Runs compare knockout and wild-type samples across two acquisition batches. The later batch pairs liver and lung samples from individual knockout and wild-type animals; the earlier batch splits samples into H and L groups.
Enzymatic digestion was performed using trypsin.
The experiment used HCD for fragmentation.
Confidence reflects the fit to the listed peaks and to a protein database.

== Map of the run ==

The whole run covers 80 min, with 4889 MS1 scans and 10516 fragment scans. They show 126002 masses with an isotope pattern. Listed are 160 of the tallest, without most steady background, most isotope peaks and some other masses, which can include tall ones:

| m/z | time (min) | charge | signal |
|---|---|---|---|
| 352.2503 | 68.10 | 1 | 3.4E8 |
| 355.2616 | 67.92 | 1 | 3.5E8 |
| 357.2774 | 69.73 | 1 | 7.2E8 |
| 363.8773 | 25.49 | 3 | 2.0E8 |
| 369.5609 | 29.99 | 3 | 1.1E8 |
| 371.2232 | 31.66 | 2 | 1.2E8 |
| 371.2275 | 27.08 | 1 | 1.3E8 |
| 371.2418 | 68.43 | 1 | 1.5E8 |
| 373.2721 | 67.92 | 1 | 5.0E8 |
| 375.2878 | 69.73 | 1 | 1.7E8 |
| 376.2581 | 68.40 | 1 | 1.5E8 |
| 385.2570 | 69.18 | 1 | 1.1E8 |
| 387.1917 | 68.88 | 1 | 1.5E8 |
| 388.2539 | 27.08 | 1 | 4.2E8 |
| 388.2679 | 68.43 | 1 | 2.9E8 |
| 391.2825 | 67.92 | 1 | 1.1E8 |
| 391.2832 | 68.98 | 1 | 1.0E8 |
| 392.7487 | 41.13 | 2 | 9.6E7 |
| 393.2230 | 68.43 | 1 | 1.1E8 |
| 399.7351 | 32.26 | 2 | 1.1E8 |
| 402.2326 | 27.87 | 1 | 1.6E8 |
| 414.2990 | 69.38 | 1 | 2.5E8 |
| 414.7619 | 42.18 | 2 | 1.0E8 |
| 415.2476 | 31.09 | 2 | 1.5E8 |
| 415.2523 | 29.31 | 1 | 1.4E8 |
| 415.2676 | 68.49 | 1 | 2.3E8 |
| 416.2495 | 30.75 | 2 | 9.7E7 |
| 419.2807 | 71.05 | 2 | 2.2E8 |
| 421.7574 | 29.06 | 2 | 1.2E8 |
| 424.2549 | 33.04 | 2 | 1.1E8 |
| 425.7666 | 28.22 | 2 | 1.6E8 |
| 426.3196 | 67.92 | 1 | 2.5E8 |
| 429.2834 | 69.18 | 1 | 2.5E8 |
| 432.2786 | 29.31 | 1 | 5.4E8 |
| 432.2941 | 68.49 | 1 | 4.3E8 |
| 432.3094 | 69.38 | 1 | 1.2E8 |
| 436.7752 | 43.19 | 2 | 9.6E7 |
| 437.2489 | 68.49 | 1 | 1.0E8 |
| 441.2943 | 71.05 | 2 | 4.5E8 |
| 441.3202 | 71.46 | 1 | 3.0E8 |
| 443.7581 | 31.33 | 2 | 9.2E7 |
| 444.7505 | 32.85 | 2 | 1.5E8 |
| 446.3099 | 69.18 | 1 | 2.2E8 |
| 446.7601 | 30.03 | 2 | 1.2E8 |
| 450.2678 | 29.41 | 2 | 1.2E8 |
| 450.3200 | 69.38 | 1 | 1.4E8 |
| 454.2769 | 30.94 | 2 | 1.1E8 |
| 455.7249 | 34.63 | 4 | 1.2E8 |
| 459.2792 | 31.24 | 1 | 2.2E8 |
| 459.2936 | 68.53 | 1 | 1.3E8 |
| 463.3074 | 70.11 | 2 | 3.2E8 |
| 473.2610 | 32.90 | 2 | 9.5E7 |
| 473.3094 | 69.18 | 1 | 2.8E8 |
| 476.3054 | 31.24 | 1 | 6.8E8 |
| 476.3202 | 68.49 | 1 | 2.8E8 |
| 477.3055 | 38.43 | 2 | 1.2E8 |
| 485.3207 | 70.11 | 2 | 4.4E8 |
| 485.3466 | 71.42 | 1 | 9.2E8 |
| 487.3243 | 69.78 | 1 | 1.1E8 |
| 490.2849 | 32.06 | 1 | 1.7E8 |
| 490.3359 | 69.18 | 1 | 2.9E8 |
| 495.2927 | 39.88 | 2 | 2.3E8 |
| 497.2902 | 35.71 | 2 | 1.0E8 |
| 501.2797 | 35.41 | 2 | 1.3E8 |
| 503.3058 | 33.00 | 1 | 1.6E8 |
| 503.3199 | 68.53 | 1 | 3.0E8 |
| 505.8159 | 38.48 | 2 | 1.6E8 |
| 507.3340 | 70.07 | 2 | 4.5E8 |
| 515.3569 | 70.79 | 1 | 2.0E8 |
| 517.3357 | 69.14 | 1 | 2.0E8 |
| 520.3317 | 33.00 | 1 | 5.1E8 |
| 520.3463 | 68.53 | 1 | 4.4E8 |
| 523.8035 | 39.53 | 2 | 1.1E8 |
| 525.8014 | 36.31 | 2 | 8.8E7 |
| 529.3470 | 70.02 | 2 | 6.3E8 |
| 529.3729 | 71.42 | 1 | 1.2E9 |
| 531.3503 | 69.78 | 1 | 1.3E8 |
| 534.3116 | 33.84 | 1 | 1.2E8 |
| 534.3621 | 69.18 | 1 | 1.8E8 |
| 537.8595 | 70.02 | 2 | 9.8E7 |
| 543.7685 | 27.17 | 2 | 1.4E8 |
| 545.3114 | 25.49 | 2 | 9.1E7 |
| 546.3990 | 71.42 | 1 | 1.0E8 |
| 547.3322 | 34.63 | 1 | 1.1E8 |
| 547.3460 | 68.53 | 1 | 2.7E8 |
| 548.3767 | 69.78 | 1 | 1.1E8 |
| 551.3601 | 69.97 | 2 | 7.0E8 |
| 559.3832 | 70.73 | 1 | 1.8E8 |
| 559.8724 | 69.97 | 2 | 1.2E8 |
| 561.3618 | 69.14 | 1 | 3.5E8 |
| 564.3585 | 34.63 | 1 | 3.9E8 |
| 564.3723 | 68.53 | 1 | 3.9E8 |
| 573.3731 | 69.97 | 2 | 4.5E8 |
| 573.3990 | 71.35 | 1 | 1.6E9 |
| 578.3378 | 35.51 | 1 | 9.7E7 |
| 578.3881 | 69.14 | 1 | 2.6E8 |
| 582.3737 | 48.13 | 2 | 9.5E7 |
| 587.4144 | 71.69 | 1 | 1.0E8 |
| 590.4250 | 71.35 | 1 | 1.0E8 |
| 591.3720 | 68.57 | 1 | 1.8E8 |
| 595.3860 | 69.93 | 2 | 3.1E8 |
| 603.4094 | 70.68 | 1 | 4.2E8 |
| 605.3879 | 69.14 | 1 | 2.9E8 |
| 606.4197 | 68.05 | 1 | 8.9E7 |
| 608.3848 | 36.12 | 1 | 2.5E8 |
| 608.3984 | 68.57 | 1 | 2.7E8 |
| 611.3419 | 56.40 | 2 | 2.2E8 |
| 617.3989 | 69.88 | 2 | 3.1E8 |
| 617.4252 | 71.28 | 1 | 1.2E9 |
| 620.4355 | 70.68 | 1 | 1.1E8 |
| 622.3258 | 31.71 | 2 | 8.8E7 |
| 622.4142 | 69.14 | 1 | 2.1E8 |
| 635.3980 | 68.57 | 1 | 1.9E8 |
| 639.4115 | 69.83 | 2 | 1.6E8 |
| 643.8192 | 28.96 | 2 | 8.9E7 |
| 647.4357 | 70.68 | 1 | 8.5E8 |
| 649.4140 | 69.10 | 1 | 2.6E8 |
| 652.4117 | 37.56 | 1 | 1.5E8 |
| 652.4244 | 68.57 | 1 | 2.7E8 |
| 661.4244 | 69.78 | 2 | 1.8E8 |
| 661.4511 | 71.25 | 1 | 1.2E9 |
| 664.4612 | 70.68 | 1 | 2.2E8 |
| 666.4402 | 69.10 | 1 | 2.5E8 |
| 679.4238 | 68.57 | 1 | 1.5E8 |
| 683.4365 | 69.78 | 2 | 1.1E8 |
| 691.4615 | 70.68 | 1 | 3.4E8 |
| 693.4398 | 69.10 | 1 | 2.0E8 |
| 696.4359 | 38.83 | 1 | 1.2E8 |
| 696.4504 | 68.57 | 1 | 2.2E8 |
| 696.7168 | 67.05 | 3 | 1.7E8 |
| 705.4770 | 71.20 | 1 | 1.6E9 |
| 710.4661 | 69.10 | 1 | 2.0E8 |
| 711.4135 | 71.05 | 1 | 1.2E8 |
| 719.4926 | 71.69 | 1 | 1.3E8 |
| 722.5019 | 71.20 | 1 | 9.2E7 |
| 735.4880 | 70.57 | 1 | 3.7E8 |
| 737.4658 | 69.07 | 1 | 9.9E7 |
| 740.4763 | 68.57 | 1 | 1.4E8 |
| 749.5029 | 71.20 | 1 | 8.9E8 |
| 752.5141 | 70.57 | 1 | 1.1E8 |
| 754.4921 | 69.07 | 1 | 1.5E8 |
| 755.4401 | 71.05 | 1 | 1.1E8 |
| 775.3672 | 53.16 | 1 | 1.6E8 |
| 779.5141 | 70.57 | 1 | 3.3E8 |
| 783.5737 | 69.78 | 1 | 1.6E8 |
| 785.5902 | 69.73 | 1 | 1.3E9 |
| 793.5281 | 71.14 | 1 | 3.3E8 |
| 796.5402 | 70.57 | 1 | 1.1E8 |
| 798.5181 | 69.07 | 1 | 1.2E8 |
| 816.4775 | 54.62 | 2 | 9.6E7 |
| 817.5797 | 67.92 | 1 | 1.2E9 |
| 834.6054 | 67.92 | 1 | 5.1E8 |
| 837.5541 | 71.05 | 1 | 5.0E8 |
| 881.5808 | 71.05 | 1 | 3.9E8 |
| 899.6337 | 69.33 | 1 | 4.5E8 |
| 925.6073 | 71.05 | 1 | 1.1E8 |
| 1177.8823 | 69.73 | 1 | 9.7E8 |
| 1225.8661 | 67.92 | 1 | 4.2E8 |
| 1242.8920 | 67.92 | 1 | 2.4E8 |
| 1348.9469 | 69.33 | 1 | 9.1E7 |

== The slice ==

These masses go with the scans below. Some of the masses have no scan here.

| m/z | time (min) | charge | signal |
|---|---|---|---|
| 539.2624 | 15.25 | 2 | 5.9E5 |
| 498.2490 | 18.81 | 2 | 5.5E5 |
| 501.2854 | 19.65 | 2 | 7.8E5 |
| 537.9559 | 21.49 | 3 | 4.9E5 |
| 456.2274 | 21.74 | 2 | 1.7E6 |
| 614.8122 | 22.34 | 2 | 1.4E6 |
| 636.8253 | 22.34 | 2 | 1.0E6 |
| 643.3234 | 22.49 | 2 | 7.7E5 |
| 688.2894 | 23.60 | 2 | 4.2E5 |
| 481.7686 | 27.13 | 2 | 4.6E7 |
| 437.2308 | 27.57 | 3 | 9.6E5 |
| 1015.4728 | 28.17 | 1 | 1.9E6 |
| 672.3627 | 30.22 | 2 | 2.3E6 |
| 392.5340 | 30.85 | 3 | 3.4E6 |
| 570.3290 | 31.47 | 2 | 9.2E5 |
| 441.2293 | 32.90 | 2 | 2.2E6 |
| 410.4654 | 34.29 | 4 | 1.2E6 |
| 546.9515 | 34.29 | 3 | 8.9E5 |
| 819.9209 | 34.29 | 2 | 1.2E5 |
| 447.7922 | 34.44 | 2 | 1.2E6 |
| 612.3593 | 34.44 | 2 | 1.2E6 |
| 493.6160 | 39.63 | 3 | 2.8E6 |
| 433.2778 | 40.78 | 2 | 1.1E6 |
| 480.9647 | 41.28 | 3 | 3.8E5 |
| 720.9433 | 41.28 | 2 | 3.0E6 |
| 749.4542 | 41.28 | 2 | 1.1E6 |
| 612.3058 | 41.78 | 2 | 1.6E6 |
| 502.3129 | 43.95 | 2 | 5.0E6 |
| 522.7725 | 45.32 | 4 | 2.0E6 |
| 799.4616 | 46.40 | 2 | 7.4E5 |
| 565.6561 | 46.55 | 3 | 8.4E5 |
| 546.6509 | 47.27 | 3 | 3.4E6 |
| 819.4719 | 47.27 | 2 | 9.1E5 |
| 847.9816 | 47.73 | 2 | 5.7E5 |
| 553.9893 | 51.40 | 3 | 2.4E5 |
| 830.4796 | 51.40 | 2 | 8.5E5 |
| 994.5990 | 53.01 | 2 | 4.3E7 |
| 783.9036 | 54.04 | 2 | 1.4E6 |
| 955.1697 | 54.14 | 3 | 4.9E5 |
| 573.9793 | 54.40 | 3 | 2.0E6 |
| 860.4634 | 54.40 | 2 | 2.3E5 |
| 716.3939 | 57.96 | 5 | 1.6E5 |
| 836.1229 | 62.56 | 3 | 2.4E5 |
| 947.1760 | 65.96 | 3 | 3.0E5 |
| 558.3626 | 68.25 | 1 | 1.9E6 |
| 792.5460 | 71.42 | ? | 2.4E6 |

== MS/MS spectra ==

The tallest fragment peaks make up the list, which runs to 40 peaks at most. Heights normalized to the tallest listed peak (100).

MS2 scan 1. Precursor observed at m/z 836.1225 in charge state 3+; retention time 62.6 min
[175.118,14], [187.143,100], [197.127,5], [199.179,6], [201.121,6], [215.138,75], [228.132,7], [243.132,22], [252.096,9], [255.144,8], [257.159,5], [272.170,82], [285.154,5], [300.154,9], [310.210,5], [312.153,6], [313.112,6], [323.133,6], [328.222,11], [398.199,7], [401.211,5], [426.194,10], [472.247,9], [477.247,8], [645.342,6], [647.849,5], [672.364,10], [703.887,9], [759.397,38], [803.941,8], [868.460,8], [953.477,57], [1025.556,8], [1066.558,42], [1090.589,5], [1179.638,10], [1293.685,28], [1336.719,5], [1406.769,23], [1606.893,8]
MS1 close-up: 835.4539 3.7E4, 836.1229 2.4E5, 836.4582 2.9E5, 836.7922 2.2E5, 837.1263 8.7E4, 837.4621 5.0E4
Assignments:
175.118: y1 +R
272.170: y2 +P
401.211: y3 +E
472.247: y4 +A
672.364: y6 +SL
759.397: y7 +S
953.477: y8 +H(+57.02)
477.247: y8^2
1066.558: y9 +I
1179.638: y10 +I
1293.685: y11 +N
1406.769: y12 +I
703.887: y12^2
1606.893: y14 +SI
803.941: y14^2
868.460: y15^2 +E
1025.556: y19^2
215.138: b2 +TL
328.222: b3 +L
255.144: y2-NH3
197.127: b2-H2O
310.210: b3-H2O
187.143: a2
201.121: internal SI
228.132: internal IN
243.132: internal LE
300.154: internal LEG
ID: TLLEGSGLESIINIIH(+57.02)SSLAEPR
Certainty: 90%

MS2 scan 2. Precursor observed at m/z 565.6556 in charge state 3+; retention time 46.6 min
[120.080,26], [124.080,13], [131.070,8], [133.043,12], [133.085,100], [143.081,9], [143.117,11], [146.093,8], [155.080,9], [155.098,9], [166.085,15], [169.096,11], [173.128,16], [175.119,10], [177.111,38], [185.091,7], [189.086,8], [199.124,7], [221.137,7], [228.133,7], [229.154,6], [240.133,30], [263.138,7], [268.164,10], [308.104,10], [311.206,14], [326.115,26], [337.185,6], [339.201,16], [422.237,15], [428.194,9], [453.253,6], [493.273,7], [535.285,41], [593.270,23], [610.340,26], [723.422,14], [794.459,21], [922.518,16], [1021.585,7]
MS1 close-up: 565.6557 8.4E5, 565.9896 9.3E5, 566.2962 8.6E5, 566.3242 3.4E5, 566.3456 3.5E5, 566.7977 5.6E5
Assignments:
175.119: y1 +R
610.340: y5
723.422: y6 +L
794.459: y7 +A
922.518: y8 +Q
1021.585: y9 +V
189.086: b2 +ST
453.253: y8-NH3^2
ID: STTTIGLVQALGAH(+57.02)LR
Certainty: 35%
Other candidates: other 65%

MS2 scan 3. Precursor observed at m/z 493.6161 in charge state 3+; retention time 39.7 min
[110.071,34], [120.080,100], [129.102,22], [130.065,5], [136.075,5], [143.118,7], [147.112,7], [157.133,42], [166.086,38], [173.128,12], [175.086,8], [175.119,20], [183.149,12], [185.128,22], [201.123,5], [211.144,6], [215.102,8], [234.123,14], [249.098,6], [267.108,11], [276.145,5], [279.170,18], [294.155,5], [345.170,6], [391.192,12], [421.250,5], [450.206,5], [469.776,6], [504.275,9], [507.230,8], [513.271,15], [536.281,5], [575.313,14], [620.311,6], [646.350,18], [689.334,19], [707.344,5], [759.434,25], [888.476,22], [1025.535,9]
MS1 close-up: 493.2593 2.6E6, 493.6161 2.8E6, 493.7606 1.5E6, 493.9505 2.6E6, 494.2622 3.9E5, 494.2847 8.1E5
Assignments:
175.119: y1 +R
391.192: y3 +SE
504.275: y4 +I
575.313: y5 +A
646.350: y6 +A
759.434: y7 +L
888.476: y8 +E
1025.535: y9 +H
513.271: y9^2
185.128: b2 +LA
157.133: a2
294.155: internal GVH
110.071: Imm-H
ID: LAIGVHELAAISER
Certainty: 99%

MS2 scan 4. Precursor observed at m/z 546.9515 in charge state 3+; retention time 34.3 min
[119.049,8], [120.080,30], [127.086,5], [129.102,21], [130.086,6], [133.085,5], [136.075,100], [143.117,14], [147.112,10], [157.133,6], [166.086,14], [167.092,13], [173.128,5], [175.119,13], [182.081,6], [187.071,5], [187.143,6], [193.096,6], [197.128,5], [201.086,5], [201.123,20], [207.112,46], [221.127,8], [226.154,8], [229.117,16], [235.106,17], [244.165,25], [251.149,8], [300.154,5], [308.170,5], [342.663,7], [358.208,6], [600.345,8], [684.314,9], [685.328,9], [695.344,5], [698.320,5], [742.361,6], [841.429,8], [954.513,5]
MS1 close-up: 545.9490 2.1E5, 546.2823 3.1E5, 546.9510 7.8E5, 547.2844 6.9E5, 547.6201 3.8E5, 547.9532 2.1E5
Assignments:
147.112: y1 +K
742.361: y6
841.429: y7 +V
954.513: y8 +L
235.106: b2 +FS
685.328: b6
129.102: y1-H2O
130.086: y1-NH3
201.123: y2-NH3
207.112: a2
120.080: Imm-F
ID: FSAELHLVHWNSAK
Certainty: 90%

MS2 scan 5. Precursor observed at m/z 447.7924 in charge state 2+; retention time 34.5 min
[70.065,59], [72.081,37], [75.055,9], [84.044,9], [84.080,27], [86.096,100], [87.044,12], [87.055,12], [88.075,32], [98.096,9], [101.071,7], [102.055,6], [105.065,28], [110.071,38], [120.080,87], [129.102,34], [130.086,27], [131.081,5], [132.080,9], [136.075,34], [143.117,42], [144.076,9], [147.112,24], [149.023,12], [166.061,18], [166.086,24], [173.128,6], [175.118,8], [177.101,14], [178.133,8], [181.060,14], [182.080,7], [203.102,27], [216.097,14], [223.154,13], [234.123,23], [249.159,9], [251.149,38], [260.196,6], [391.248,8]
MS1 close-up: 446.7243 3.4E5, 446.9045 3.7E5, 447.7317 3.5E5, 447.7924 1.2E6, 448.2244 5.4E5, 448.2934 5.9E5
Assignments:
147.112: y1 +K
260.196: y2 +I
391.248: y7^2
251.149: b2 +LH
129.102: y1-H2O
130.086: y1-NH3
223.154: a2
84.080: Imm-K-NH3
86.096: Imm-L/I
110.071: Imm-H
ID: LHLASLIK
Certainty: 55%
Other candidates: other 45%

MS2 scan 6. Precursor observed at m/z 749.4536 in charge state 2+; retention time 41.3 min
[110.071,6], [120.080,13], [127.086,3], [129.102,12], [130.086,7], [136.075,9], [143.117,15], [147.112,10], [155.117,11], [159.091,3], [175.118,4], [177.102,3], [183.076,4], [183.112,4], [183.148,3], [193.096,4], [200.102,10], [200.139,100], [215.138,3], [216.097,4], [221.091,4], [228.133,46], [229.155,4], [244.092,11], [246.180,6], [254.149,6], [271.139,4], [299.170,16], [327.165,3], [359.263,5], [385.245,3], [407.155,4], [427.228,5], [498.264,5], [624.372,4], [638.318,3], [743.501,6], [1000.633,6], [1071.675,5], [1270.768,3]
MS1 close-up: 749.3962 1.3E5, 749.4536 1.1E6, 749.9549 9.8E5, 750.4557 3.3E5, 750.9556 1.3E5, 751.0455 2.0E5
Assignments:
147.112: y1 +K
246.180: y2 +V
359.263: y3 +I
743.501: y7
1000.633: y10 +GTV
1071.675: y11 +A
1270.768: y13 +AQ
228.133: b2 +(+57.02)-AV
299.170: b3 +A
427.228: b4 +Q
498.264: b5 +A
129.102: y1-H2O
130.086: y1-NH3
229.155: y2-NH3
638.318: b7-H2O
200.139: a2
200.102: internal AQ
215.138: internal TL
271.139: internal AQA
385.245: internal GTLL
ID: (+57.02)-AVAQAGTVGTLLIVK
Certainty: 75%
Other candidates: other 25%

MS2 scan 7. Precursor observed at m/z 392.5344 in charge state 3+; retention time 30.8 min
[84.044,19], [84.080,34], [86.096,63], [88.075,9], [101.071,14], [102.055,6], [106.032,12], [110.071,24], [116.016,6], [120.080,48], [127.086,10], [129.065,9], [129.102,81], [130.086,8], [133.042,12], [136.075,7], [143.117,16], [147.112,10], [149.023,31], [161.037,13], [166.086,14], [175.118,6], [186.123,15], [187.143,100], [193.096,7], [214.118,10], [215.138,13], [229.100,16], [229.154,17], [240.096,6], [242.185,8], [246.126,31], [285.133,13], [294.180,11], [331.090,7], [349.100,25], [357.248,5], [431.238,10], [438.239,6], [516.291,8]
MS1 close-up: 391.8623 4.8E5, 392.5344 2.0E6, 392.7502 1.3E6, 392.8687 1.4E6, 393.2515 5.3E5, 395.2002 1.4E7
Assignments:
147.112: y1 +K
294.180: y2 +F
431.238: y3 +H
129.102: y1-H2O
130.086: y1-NH3
133.042: a1
246.126: a2
84.044: Imm-E-H2O
84.080: Imm-K-NH3
86.096: Imm-L/I
101.071: Imm-Q
102.055: Imm-E
110.071: Imm-H
120.080: Imm-F
ID: C(+57.02)IEQTLHFK
Certainty: 45%
Other candidates: other 55%

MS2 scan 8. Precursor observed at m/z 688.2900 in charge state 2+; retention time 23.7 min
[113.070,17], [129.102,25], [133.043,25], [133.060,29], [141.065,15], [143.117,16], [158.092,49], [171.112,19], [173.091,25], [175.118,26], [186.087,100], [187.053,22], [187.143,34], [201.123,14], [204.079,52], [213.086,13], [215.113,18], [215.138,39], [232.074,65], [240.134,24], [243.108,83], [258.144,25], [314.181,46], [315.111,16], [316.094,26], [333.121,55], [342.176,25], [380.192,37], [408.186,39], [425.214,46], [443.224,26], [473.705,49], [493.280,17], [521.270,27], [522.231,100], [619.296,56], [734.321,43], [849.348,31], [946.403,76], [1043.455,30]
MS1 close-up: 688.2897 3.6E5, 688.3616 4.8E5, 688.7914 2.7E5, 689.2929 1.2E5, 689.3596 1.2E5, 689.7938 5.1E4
Assignments:
175.118: y1 +R
619.296: y5
734.321: y6 +D
849.348: y7 +D
946.403: y8 +P
473.705: y8^2
1043.455: y9 +P
522.231: y9^2
232.074: b2 +C(+57.02)A
333.121: b3 +T
158.092: y1-NH3
315.111: b3-H2O
133.043: a1
204.079: a2
173.091: internal AT
213.086: internal PD
ID: C(+57.02)ATPPDDGNLC(+57.02)R
Certainty: 99%

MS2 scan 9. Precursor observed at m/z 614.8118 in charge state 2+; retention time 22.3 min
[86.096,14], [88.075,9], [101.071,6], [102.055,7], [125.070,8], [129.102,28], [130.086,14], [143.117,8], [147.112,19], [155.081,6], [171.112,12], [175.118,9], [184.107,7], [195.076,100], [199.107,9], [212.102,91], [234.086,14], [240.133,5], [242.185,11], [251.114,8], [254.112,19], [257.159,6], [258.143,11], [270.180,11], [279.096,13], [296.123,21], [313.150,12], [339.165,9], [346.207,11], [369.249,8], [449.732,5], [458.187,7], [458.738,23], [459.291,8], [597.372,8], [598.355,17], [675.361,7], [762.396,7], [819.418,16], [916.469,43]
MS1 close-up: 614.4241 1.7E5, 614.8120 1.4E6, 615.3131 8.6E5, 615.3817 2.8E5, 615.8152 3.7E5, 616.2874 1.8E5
Assignments:
147.112: y1 +K
346.207: y3 +AQ
459.291: y4 +L
675.361: y6 +SE
762.396: y7 +S
819.418: y8 +G
916.469: y9 +P
458.738: y9^2
212.102: b2 +NP
313.150: b3 +T
129.102: y1-H2O
130.086: y1-NH3
257.159: y2-H2O
258.143: y2-NH3
449.732: y9-H2O^2
195.076: b2-NH3
296.123: b3-NH3
184.107: a2
155.081: internal PG
171.112: internal PT-CO
199.107: internal PT
458.187: internal PGSSE
86.096: Imm-L/I
101.071: Imm-Q
102.055: Imm-E
ID: NPTPGSSELAQK
Certainty: 99%

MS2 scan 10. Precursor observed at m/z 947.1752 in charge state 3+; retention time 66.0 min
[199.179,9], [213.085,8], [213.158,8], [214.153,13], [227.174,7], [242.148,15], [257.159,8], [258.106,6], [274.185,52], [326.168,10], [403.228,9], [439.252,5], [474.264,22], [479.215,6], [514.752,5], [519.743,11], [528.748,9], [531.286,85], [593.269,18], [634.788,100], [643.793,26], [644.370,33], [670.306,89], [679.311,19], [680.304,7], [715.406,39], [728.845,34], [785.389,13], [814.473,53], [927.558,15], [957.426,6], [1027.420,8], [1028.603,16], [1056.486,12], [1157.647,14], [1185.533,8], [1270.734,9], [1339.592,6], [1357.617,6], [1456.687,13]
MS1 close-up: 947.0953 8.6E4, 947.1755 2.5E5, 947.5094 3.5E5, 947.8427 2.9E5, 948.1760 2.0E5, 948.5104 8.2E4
Assignments:
274.185: y2 +VR
403.228: y3 +E
474.264: y4 +A
531.286: y5 +G
644.370: y6 +L
715.406: y7 +A
814.473: y8 +V
927.558: y9 +L
1028.603: y10 +T
1157.647: y11 +E
1270.734: y12 +I
242.148: b2 +(+57.02)-IA
957.426: b8
479.215: b8^2
1056.486: b9 +V
528.748: b9^2
1185.533: b10 +E
593.269: b10^2
643.793: b11^2 +T
1357.617: b12 +A
679.311: b12^2
1456.687: b13 +V
728.845: b13^2
785.389: b14^2 +L
257.159: y2-NH3
519.743: b9-H2O^2
634.788: b11-H2O^2
670.306: b12-H2O^2
214.153: a2
199.179: internal LI-CO
213.158: internal VL
227.174: internal LI
258.106: internal GAE
ID: (+57.02)-IAGC(+57.02)LHM(+15.99)TVETAVLIETLVALGAEVR
Certainty: 40%
Other candidates: IAGC(+57.02)LH(+57.02)M(+15.99)TVETAVLIETLVALGAEVR 20%; other 40%
The fragments leave the site open.

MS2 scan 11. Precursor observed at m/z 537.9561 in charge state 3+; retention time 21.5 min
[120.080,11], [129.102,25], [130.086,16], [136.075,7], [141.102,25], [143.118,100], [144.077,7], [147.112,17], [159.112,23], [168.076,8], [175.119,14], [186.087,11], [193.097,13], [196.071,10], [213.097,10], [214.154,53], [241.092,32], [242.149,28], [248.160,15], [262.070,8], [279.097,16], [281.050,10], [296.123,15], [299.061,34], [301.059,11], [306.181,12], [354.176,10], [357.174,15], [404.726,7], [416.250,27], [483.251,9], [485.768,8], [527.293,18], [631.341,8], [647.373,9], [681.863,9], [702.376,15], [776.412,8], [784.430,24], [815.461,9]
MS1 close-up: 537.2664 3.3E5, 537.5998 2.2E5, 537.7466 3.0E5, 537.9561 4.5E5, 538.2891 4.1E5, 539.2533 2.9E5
Assignments:
147.112: y1 +K
248.160: y2 +T
647.373: y7
776.412: y8 +E
483.251: b8^2
129.102: y1-H2O
130.086: y1-NH3
ID: KPM(+15.99)VLGH(+57.02)EAAGTVTK
Certainty: 25%
Other candidates: (+57.02)-KPM(+15.99)VLGHEAAGTVTK 5%; other 70%
The fragments leave the site open.

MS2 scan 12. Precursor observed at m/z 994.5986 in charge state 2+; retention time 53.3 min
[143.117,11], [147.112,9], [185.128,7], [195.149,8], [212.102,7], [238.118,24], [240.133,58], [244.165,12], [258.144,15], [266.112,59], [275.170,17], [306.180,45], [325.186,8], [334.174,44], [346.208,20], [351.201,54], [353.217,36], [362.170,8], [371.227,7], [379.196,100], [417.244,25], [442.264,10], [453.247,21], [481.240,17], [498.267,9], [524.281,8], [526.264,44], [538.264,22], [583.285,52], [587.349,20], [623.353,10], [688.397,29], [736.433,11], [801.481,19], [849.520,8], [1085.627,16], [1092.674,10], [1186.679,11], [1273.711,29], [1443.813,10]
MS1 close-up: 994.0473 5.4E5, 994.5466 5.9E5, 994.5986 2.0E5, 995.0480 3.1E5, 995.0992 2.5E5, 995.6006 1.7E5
Assignments:
147.112: y1 +K
244.165: y2 +P
1092.674: y10
258.144: b2 +(+57.02)-VT
371.227: b3 +I
442.264: b4 +A
240.133: b2-H2O
353.217: b3-H2O
ID: (+57.02)-VTIAQGGVLPNIQAVLLPK
Certainty: 40%
Other candidates: other 60%

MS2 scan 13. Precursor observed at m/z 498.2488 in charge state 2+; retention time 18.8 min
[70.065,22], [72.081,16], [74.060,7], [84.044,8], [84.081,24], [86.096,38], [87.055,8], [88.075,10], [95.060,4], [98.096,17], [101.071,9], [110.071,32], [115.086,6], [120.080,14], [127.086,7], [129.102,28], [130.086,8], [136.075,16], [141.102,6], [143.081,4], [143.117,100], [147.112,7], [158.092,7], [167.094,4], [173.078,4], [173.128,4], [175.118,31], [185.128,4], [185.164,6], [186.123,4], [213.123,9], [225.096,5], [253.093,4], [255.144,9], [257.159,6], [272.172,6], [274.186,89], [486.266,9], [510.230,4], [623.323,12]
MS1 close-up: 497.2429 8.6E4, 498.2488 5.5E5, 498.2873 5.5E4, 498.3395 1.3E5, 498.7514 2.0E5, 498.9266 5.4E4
Assignments:
175.118: y1 +R
274.186: y2 +V
486.266: y4 +PD
623.323: y5 +H
510.230: b4
158.092: y1-NH3
257.159: y2-NH3
143.117: a1
225.096: internal DH-CO
253.093: internal DH
70.065: Imm-P
72.081: Imm-V
86.096: Imm-L/I
110.071: Imm-H
ID: (+57.02)-LSDHPDVR
Certainty: 55%
Other candidates: other 45%

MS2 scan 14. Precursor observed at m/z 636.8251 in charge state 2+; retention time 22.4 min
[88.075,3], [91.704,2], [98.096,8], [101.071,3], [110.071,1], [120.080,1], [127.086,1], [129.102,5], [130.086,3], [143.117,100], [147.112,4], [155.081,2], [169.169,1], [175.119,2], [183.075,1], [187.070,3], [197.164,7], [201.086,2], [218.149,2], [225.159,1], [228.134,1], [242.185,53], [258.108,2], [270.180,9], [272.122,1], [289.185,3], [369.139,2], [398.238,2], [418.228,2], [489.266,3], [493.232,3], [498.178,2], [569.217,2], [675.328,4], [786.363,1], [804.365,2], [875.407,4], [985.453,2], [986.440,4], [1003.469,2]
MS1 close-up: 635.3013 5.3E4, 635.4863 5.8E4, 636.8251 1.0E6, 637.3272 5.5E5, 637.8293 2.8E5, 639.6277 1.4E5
Assignments:
147.112: y1 +K
218.149: y2 +A
289.185: y3 +A
418.228: y4 +E
489.266: y5 +A
675.328: y7 +GE
804.365: y8 +E
875.407: y9 +A
1003.469: y10 +Q
270.180: b2 +(+57.02)-IV
398.238: b3 +Q
129.102: y1-H2O
130.086: y1-NH3
786.363: y8-H2O
985.453: y10-H2O
986.440: y10-NH3
493.232: y10-H2O^2
143.117: a1
242.185: a2
183.075: internal AE-H2O
187.070: internal EG
201.086: internal AE
228.134: internal VQ
258.108: internal AEG
272.122: internal AEA
101.071: Imm-Q
ID: (+57.02)-IVQAEGEAEAAK
Certainty: 70%
Other candidates: other 30%

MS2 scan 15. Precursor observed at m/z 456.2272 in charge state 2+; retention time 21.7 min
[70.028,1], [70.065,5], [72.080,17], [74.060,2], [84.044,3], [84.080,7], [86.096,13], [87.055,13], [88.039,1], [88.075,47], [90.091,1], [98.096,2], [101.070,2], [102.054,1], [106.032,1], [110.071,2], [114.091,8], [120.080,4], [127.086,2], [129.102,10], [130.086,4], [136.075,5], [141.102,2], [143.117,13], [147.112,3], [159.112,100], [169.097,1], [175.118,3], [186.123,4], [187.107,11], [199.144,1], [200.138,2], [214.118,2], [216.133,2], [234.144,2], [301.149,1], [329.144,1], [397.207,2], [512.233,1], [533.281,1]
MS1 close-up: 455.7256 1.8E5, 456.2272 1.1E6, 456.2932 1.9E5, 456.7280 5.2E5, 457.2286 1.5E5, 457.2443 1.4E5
Assignments:
147.112: y1 +K
234.144: y2 +S
397.207: y3 +Y
512.233: y4 +D
187.107: b2 +SV
301.149: b3 +N
129.102: y1-H2O
130.086: y1-NH3
216.133: y2-H2O
169.097: b2-H2O
159.112: a2
186.123: internal VN-CO
214.118: internal VN
329.144: internal NVD
72.080: Imm-V
84.080: Imm-K-NH3
87.055: Imm-N
88.039: Imm-D
136.075: Imm-Y
ID: SVNVDYSK
Certainty: 85%
Other candidates: other 15%

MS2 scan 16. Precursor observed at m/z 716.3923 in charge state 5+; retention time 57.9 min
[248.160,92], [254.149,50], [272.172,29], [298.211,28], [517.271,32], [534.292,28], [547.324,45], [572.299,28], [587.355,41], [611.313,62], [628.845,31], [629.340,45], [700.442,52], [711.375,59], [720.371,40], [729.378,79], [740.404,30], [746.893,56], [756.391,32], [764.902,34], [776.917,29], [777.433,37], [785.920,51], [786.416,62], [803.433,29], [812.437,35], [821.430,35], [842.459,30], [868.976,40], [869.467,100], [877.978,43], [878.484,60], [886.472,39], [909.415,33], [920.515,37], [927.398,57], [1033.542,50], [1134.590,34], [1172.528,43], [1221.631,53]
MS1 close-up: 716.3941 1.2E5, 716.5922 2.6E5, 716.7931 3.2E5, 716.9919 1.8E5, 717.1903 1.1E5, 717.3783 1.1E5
Assignments:
248.160: y2 +TK
547.324: y4 +WI
720.371: y11^2
298.211: b3 +IIA
777.433: b13^2
877.978: b16^2 +GGS
611.313: y9-H2O^2
711.375: y11-H2O^2
868.976: b16-H2O^2
869.467: b16-NH3^2
878.484: b16^2 iso1
ID: IIAPPERKYSVWIGGSILASLSTFQQM(+57.02)WITK
Certainty: 35%
Other candidates: other 65%

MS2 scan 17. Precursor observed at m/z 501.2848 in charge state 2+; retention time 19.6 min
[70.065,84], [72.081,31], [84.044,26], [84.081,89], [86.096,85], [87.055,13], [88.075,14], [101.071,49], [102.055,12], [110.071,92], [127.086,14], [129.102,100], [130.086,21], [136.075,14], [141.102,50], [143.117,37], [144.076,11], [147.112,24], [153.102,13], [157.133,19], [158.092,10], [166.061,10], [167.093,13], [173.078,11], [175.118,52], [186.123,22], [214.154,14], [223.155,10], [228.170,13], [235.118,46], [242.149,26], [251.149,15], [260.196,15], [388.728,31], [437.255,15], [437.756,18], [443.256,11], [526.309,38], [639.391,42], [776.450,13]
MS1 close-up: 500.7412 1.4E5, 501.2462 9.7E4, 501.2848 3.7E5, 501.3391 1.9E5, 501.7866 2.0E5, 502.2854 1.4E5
Assignments:
175.118: y1 +R
526.309: y4 +THL
639.391: y5 +L
776.450: y6 +H
388.728: y6^2
437.255: y7^2 +P
158.092: y1-NH3
101.071: a1
223.155: internal HL-CO
235.118: internal PH
251.149: internal HL
70.065: Imm-P
86.096: Imm-L/I
110.071: Imm-H
ID: (+57.02)-APHLTHLR
Certainty: 85%
Other candidates: other 15%

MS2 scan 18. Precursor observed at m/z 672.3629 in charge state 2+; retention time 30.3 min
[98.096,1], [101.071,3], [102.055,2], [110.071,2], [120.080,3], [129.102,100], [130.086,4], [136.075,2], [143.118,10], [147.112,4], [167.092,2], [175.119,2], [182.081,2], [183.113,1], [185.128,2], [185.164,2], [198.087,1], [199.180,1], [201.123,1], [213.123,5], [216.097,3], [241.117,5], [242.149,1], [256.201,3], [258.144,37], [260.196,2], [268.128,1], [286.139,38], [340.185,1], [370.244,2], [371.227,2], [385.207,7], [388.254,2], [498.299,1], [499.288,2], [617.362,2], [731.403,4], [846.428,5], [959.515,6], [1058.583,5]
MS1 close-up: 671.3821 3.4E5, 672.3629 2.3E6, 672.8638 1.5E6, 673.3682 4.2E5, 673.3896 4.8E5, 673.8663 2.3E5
Assignments:
147.112: y1 +K
260.196: y2 +L
388.254: y3 +Q
617.362: y5 +TQ
731.403: y6 +N
846.428: y7 +D
959.515: y8 +L
1058.583: y9 +V
286.139: b2 +(+57.02)-VE
385.207: b3 +V
130.086: y1-NH3
370.244: y3-H2O
371.227: y3-NH3
498.299: y4-H2O
499.288: y4-NH3
268.128: b2-H2O
129.102: a1
258.144: a2
198.087: internal NT-H2O
216.097: internal NT
242.149: internal QL
101.071: Imm-Q
102.055: Imm-E
ID: (+57.02)-VEVLDNTQQLK
Certainty: 70%
Other candidates: VE(+57.02)VLDNTQQLK 5%; other 25%
The fragments leave the site open.

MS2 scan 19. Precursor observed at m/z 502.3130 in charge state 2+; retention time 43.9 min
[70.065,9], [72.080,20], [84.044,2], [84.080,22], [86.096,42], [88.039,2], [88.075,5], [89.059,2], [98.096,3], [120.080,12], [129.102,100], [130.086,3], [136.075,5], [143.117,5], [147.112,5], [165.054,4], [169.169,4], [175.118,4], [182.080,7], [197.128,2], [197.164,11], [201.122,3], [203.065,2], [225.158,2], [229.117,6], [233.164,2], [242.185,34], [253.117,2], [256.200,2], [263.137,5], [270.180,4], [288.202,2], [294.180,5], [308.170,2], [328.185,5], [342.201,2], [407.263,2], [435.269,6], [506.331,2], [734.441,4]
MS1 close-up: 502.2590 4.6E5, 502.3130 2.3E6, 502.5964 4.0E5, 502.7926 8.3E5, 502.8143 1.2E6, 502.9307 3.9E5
Assignments:
147.112: y1 +K
294.180: y2 +F
407.263: y3 +L
506.331: y4 +V
734.441: y6 +VE
270.180: b2 +(+57.02)-VI
130.086: y1-NH3
129.102: a1
242.185: a2
201.122: internal VE-CO
229.117: internal VE
328.185: internal VEV
342.201: internal IVE
72.080: Imm-V
84.044: Imm-E-H2O
84.080: Imm-K-NH3
86.096: Imm-L/I
120.080: Imm-F
ID: (+57.02)-VIVEVLFK
Certainty: 75%
Other candidates: other 25%

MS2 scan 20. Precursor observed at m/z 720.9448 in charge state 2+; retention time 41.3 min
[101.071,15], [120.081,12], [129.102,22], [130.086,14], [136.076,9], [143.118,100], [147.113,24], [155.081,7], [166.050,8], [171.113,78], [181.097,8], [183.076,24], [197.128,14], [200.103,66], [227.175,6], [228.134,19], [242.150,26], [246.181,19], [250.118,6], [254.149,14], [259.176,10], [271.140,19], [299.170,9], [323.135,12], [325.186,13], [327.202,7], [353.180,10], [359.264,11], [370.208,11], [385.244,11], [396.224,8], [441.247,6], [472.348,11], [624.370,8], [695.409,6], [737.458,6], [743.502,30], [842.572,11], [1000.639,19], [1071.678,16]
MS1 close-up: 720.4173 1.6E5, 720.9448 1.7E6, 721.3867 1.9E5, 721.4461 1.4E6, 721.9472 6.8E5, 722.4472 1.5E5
Assignments:
147.113: y1 +K
246.181: y2 +V
359.264: y3 +I
472.348: y4 +L
743.502: y7 +GTL
842.572: y8 +V
1000.639: y10 +GT
1071.678: y11 +A
171.113: b2 +AV
242.150: b3 +A
370.208: b4 +Q
441.247: b5 +A
129.102: y1-H2O
130.086: y1-NH3
353.180: b4-NH3
143.118: a2
200.103: internal AQ
227.175: internal LL
271.140: internal AQA
299.170: internal VAQ
385.244: internal GTLL
101.071: Imm-Q
ID: AVAQAGTVGTLLIVK
Certainty: 99%

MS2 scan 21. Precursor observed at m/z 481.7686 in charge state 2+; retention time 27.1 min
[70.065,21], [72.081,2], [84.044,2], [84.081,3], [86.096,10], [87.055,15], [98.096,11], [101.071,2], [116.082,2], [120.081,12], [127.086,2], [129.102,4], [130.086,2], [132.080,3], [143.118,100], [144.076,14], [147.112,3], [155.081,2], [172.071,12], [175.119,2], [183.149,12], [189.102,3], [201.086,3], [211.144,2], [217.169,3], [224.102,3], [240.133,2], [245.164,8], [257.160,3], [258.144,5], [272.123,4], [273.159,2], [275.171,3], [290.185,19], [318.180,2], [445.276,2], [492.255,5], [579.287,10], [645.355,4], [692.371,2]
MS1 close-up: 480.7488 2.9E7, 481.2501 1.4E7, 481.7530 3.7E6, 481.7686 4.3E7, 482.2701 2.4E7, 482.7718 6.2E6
Assignments:
147.112: y1 +K
275.171: y2 +Q
445.276: y4 +AV
645.355: y6 +AE
318.180: b2 +(+57.02)-LF
129.102: y1-H2O
130.086: y1-NH3
257.160: y2-H2O
258.144: y2-NH3
143.118: a1
290.185: a2
201.086: internal AE
272.123: internal AEA
72.081: Imm-V
84.044: Imm-E-H2O
84.081: Imm-K-NH3
86.096: Imm-L/I
101.071: Imm-Q
120.081: Imm-F
ID: (+57.02)-LFAEAVQK
Certainty: 70%
Other candidates: other 30%

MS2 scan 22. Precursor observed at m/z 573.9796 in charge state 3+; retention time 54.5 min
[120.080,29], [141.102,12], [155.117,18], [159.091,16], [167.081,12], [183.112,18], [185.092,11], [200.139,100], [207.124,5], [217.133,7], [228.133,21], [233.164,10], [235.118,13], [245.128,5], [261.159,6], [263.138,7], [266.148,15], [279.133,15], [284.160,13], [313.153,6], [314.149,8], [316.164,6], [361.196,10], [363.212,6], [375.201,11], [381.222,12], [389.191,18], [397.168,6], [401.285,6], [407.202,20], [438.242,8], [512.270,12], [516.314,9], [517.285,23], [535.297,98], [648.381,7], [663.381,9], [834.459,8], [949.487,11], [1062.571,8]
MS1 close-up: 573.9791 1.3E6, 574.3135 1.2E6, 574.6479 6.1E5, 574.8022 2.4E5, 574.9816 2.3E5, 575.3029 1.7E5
Assignments:
381.222: y3 +PHK
438.242: y4 +G
535.297: y5 +P
648.381: y6 +I
834.459: y7 +W
949.487: y8 +D
1062.571: y9 +L
228.133: b2 +NI
375.201: b3 +F
363.212: y3-H2O
200.139: a2
167.081: internal PS-H2O
185.092: internal PS
207.124: internal PH-CO
217.133: internal FP-CO
233.164: internal IF-CO
235.118: internal PH
245.128: internal FP
261.159: internal IF
266.148: internal PSV-H2O
284.160: internal PSV
389.191: internal PGPH
512.270: internal PSVLD
120.080: Imm-F
159.091: Imm-W
ID: NIFPSVLDWIPGPHK
Certainty: 99%

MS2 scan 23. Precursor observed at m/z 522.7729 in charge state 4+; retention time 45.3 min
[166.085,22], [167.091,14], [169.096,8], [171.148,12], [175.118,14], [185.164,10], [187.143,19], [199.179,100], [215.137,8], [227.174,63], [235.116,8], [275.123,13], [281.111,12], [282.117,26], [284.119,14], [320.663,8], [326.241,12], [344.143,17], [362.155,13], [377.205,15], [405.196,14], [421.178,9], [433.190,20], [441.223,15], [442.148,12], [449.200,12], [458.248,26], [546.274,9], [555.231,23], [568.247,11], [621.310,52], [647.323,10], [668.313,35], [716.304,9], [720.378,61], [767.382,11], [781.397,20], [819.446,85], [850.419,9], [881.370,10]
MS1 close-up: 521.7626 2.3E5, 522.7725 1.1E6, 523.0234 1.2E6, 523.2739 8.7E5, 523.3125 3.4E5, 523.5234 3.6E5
Assignments: none
ID: unassigned

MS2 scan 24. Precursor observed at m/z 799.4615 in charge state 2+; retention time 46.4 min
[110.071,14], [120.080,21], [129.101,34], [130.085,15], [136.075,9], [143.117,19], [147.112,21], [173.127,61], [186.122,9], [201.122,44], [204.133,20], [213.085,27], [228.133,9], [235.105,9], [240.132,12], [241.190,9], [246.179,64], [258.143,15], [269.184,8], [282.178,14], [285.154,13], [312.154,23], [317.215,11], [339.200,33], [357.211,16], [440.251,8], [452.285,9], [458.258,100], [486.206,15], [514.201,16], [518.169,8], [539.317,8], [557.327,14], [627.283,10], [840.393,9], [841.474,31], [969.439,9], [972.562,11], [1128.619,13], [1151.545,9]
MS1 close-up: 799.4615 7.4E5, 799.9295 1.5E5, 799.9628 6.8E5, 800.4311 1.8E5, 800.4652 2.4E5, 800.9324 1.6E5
Assignments:
147.112: y1 +K
246.179: y2 +V
458.258: y4 +PD
841.474: y8
1128.619: y11 +SSL
201.122: b2 +SI
357.211: b4 +VG
557.327: b6 +LS
129.101: y1-H2O
130.085: y1-NH3
440.251: y4-H2O
282.178: b3-H2O
339.200: b4-H2O
452.285: b5-H2O
539.317: b6-H2O
173.127: a2
213.085: internal PD
228.133: internal VQ
240.132: internal GLS-H2O
258.143: internal GLS
285.154: internal GVQ
312.154: internal VPD
ID: SIVGLSSLGVQVPDVK
Certainty: 98%

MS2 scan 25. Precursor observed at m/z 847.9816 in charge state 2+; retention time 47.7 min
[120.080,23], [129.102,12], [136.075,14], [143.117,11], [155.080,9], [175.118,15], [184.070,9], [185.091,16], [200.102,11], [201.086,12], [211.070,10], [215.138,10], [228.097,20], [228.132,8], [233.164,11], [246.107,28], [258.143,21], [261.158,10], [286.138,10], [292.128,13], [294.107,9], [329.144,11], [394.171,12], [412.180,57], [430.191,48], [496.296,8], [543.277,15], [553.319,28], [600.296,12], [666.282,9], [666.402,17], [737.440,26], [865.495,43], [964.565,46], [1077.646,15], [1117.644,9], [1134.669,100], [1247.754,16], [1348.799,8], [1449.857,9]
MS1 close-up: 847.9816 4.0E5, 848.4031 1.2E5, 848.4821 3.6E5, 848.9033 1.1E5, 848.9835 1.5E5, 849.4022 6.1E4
Assignments:
175.118: y1 +R
496.296: y4 +AHL
553.319: y5 +G
666.402: y6 +L
737.440: y7 +A
865.495: y8 +Q
964.565: y9 +V
1077.646: y10 +L
1134.669: y11 +G
1247.754: y12 +I
1348.799: y13 +T
1449.857: y14 +T
246.107: b2 +(+57.02)-ST
1117.644: y11-NH3
228.097: b2-H2O
329.144: b3-H2O
430.191: b4-H2O
543.277: b5-H2O
600.296: b6-H2O
200.102: internal QA
215.138: internal TI
228.132: internal VQ
ID: (+57.02)-STTTIGLVQALGAHLR
Certainty: 70%
Other candidates: other 30%

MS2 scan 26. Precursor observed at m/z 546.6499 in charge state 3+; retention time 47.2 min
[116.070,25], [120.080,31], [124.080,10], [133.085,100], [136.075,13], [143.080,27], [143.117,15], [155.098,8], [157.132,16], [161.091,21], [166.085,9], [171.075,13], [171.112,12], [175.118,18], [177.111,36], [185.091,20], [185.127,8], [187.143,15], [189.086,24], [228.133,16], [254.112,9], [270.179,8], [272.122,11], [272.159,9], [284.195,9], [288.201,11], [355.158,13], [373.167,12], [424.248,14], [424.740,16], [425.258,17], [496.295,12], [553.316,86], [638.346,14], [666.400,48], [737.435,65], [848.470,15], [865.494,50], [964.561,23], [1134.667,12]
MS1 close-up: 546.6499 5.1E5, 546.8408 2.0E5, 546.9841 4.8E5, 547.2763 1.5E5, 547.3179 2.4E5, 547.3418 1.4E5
Assignments:
175.118: y1 +R
288.201: y2 +L
425.258: y3 +H
496.295: y4 +A
553.316: y5 +G
666.400: y6 +L
737.435: y7 +A
865.494: y8 +Q
964.561: y9 +V
1134.667: y11 +GL
189.086: b2 +ST
848.470: y8-NH3
424.740: y8-NH3^2
171.075: b2-H2O
272.122: b3-H2O
373.167: b4-H2O
161.091: a2
143.117: internal IG-CO
157.132: internal AL-CO
171.112: internal IG
185.127: internal AL
228.133: internal VQ
270.179: internal GLV
272.159: internal TIG
284.195: internal IGL
ID: STTTIGLVQALGAHLR
Certainty: 99%

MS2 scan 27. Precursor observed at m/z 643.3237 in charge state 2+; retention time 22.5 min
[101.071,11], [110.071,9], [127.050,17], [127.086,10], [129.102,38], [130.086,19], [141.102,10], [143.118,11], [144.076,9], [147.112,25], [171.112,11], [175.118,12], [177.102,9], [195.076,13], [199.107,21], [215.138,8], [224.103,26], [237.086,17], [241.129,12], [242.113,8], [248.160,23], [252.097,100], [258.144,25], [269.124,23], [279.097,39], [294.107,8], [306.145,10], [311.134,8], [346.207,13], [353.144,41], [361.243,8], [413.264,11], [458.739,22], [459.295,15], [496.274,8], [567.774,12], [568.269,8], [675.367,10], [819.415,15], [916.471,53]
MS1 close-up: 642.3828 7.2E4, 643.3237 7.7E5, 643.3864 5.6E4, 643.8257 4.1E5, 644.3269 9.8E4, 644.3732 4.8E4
Relative to scan 9, the neutral mass is about 57.02 Da heavier. Recurring here: that scan's y1, y3, y4, y6, y8, y9 and y9^2. Moved by the same mass: that scan's b2 to 269.124.
Assignments:
147.112: y1 +K
346.207: y3 +AQ
459.295: y4 +L
675.367: y6 +SE
819.415: y8 +GS
916.471: y9 +P
458.739: y9^2
269.124: b2 +(+57.02)-NP
129.102: y1-H2O
130.086: y1-NH3
258.144: y2-NH3
252.097: b2-NH3
353.144: b3-NH3
144.076: a1
241.129: a2
171.112: internal PT-CO
199.107: internal PT
224.103: internal PGS-H2O
242.113: internal PGS
101.071: Imm-Q
ID: (+57.02)-NPTPGSSELAQK
Certainty: 60%
Other candidates: other 40%

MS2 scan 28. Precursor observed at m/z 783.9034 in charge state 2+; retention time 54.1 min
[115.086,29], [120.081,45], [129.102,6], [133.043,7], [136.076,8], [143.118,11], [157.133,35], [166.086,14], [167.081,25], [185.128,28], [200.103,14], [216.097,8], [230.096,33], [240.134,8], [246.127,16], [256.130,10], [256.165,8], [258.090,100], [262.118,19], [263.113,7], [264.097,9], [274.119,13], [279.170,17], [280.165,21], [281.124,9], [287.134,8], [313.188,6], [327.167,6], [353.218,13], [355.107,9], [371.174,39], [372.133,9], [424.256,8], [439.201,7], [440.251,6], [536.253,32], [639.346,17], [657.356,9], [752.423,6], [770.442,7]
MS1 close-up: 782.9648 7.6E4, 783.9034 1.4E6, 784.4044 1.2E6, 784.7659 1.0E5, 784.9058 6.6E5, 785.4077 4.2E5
Assignments:
166.086: y1 +F
279.170: y2 +L
439.201: y3 +C(+57.02)
536.253: y4 +P
185.128: b2 +AI
256.165: b3 +A
657.356: b7
770.442: b8 +I
639.346: b7-H2O
752.423: b8-H2O
157.133: a2
287.134: internal AQS
313.188: internal IAQ
371.174: internal PC(+57.02)L
372.133: internal NPC(+57.02)
120.081: Imm-F
133.043: Imm-C(cam)
ID: AIAQSSVIFNPC(+57.02)LF
Certainty: 99%

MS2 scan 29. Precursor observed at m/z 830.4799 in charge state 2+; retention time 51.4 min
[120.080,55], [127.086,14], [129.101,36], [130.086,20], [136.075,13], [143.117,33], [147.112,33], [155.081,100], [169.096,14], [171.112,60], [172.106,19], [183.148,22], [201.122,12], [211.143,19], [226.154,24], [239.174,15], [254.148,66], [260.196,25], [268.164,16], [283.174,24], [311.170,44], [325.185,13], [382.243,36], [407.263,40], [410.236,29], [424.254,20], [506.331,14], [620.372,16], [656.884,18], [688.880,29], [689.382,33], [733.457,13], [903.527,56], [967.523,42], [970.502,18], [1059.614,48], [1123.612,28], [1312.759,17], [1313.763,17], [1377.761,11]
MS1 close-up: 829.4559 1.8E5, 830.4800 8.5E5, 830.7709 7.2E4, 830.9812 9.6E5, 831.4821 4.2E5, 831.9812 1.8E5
Assignments:
147.112: y1 +K
260.196: y2 +L
407.263: y3 +F
506.331: y4 +V
620.372: y5 +N
733.457: y6 +L
967.523: y8 +SM(+15.99)
1123.612: y10 +GV
688.880: y13^2 +PGV
171.112: b2 +VA
129.101: y1-H2O
130.086: y1-NH3
903.527: y8-CH4SO
1059.614: y10-CH4SO
1312.759: y13-CH4SO
656.884: y13-CH4SO^2
143.117: a2
254.148: internal PGV
268.164: internal LPG
311.170: internal PGVG
410.236: internal PGVGV
120.080: Imm-F
689.382: y13^2 iso1
1313.763: y13-CH4SO iso1
ID: VALPGVGVSM(+15.99)LNVFLK
Certainty: 99%

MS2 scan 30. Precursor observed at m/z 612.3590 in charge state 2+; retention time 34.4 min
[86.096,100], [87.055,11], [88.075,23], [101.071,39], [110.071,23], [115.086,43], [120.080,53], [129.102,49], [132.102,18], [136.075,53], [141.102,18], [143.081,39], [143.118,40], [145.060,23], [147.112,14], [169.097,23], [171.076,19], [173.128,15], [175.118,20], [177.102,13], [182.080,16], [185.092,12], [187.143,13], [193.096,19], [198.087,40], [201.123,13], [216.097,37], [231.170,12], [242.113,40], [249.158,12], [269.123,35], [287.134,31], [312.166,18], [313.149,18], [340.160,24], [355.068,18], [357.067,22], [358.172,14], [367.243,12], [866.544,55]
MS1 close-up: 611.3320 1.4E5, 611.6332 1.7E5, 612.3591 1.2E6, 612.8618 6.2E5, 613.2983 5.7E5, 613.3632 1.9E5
Assignments:
132.102: y1 +L
231.170: y2 +V
866.544: y8
143.081: b2 +AA
287.134: b4 +SG
358.172: b5 +A
269.123: b4-H2O
340.160: b5-H2O
115.086: a2
198.087: internal ASG-H2O
216.097: internal ASG
313.149: internal SGAP
367.243: internal PLR
86.096: Imm-L/I
ID: AASGAPLRPATVL
Certainty: 80%
Other candidates: other 20%

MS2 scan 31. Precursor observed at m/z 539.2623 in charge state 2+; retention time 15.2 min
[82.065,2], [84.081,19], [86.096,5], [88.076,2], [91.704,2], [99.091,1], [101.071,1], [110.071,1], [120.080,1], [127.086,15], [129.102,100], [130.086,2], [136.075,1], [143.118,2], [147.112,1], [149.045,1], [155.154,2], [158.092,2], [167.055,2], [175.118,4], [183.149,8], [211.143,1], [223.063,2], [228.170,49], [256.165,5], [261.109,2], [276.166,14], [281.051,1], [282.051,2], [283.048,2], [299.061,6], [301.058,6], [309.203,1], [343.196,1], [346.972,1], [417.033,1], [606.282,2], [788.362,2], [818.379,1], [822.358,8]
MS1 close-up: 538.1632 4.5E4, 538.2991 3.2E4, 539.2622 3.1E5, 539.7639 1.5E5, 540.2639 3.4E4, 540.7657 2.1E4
Assignments:
175.118: y1 +R
276.166: y2 +T
606.282: y5 +TND
822.358: y7 +SE
256.165: b2 +(+57.02)-VV
343.196: b3 +S
158.092: y1-NH3
129.102: a1
228.170: a2
ID: (+57.02)-VVSETNDTR
Certainty: 60%
Other candidates: other 40%

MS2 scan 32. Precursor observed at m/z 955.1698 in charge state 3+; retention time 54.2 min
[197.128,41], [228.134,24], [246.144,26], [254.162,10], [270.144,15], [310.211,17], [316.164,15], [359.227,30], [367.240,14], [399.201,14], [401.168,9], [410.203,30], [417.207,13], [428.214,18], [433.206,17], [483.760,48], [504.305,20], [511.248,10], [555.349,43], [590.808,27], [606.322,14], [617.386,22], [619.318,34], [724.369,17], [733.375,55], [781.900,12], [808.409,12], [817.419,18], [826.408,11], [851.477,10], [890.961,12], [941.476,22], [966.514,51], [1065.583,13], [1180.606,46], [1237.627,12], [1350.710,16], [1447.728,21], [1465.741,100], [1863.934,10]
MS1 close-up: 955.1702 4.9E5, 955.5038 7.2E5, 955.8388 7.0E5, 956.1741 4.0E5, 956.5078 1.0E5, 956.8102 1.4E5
Assignments:
246.144: y3 +GGL
359.227: y4 +L
555.349: y6 +PV
254.162: b2 +RP
367.240: b3 +I
504.305: b4 +H
617.386: b5 +L
966.514: b8 +SFD
483.760: b8^2
1065.583: b9 +V
1180.606: b10 +D
590.808: b10^2
1237.627: b11 +G
619.318: b11^2
1350.710: b12 +L
1465.741: b13 +D
733.375: b13^2
781.900: b14^2 +P
817.419: b15^2 +A
890.961: b16^2 +F
941.476: b17^2 +T
228.134: y3-H2O
1447.728: b13-H2O
724.369: b13-H2O^2
808.409: b15-H2O^2
1863.934: b17-H2O
197.128: internal PV
270.144: internal TPA
310.211: internal PVL
316.164: internal PAF
401.168: internal DGLD
428.214: internal PATGT
ID: RPIHLSFDVDGLDPAFTPATGTPVLGGL
Certainty: 99%

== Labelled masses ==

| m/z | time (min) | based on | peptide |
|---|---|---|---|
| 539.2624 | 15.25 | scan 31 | (+57.02)-VVSETNDTR (uncertain) |
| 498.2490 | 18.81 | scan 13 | (+57.02)-LSDHPDVR (uncertain) |
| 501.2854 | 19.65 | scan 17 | (+57.02)-APHLTHLR |
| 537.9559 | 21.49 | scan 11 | KPM(+15.99)VLGH(+57.02)EAAGTVTK (only a guess) |
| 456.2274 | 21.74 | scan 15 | SVNVDYSK |
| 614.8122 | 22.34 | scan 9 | NPTPGSSELAQK |
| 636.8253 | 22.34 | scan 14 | (+57.02)-IVQAEGEAEAAK (uncertain) |
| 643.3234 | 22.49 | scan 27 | (+57.02)-NPTPGSSELAQK (uncertain) |
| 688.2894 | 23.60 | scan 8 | C(+57.02)ATPPDDGNLC(+57.02)R |
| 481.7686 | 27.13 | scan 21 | (+57.02)-LFAEAVQK (uncertain) |
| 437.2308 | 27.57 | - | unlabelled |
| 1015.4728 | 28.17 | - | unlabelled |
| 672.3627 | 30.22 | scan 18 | (+57.02)-VEVLDNTQQLK (uncertain) |
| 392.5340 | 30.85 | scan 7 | C(+57.02)IEQTLHFK (only a guess) |
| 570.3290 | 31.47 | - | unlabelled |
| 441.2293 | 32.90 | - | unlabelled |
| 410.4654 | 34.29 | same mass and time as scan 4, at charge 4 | FSAELHLVHWNSAK |
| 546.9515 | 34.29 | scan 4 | FSAELHLVHWNSAK |
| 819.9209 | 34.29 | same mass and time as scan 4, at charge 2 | FSAELHLVHWNSAK |
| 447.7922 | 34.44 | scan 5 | LHLASLIK (uncertain) |
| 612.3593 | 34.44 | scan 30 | AASGAPLRPATVL (uncertain) |
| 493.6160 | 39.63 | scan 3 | LAIGVHELAAISER |
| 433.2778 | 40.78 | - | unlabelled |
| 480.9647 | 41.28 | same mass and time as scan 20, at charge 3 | AVAQAGTVGTLLIVK |
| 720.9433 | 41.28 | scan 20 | AVAQAGTVGTLLIVK |
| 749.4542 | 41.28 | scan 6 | (+57.02)-AVAQAGTVGTLLIVK (uncertain) |
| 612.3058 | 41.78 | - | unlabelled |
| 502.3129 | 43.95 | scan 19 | (+57.02)-VIVEVLFK (uncertain) |
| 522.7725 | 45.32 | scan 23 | unlabelled |
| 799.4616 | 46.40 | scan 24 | SIVGLSSLGVQVPDVK |
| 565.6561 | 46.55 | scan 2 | STTTIGLVQALGAH(+57.02)LR (only a guess) |
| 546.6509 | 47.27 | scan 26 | STTTIGLVQALGAHLR |
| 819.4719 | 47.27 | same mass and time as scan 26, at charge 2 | STTTIGLVQALGAHLR |
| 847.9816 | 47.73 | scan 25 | (+57.02)-STTTIGLVQALGAHLR (uncertain) |
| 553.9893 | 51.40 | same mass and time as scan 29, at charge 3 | VALPGVGVSM(+15.99)LNVFLK |
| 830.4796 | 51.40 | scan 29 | VALPGVGVSM(+15.99)LNVFLK |
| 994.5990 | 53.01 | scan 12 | (+57.02)-VTIAQGGVLPNIQAVLLPK (only a guess) |
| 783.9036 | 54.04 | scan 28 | AIAQSSVIFNPC(+57.02)LF |
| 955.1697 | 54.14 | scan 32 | RPIHLSFDVDGLDPAFTPATGTPVLGGL |
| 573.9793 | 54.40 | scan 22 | NIFPSVLDWIPGPHK |
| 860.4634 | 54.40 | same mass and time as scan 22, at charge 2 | NIFPSVLDWIPGPHK |
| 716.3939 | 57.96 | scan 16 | IIAPPERKYSVWIGGSILASLSTFQQM(+57.02)WITK (only a guess) |
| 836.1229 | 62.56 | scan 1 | TLLEGSGLESIINIIH(+57.02)SSLAEPR |
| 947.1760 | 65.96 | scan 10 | (+57.02)-IAGC(+57.02)LHM(+15.99)TVETAVLIETLVALGAEVR (only a guess) |
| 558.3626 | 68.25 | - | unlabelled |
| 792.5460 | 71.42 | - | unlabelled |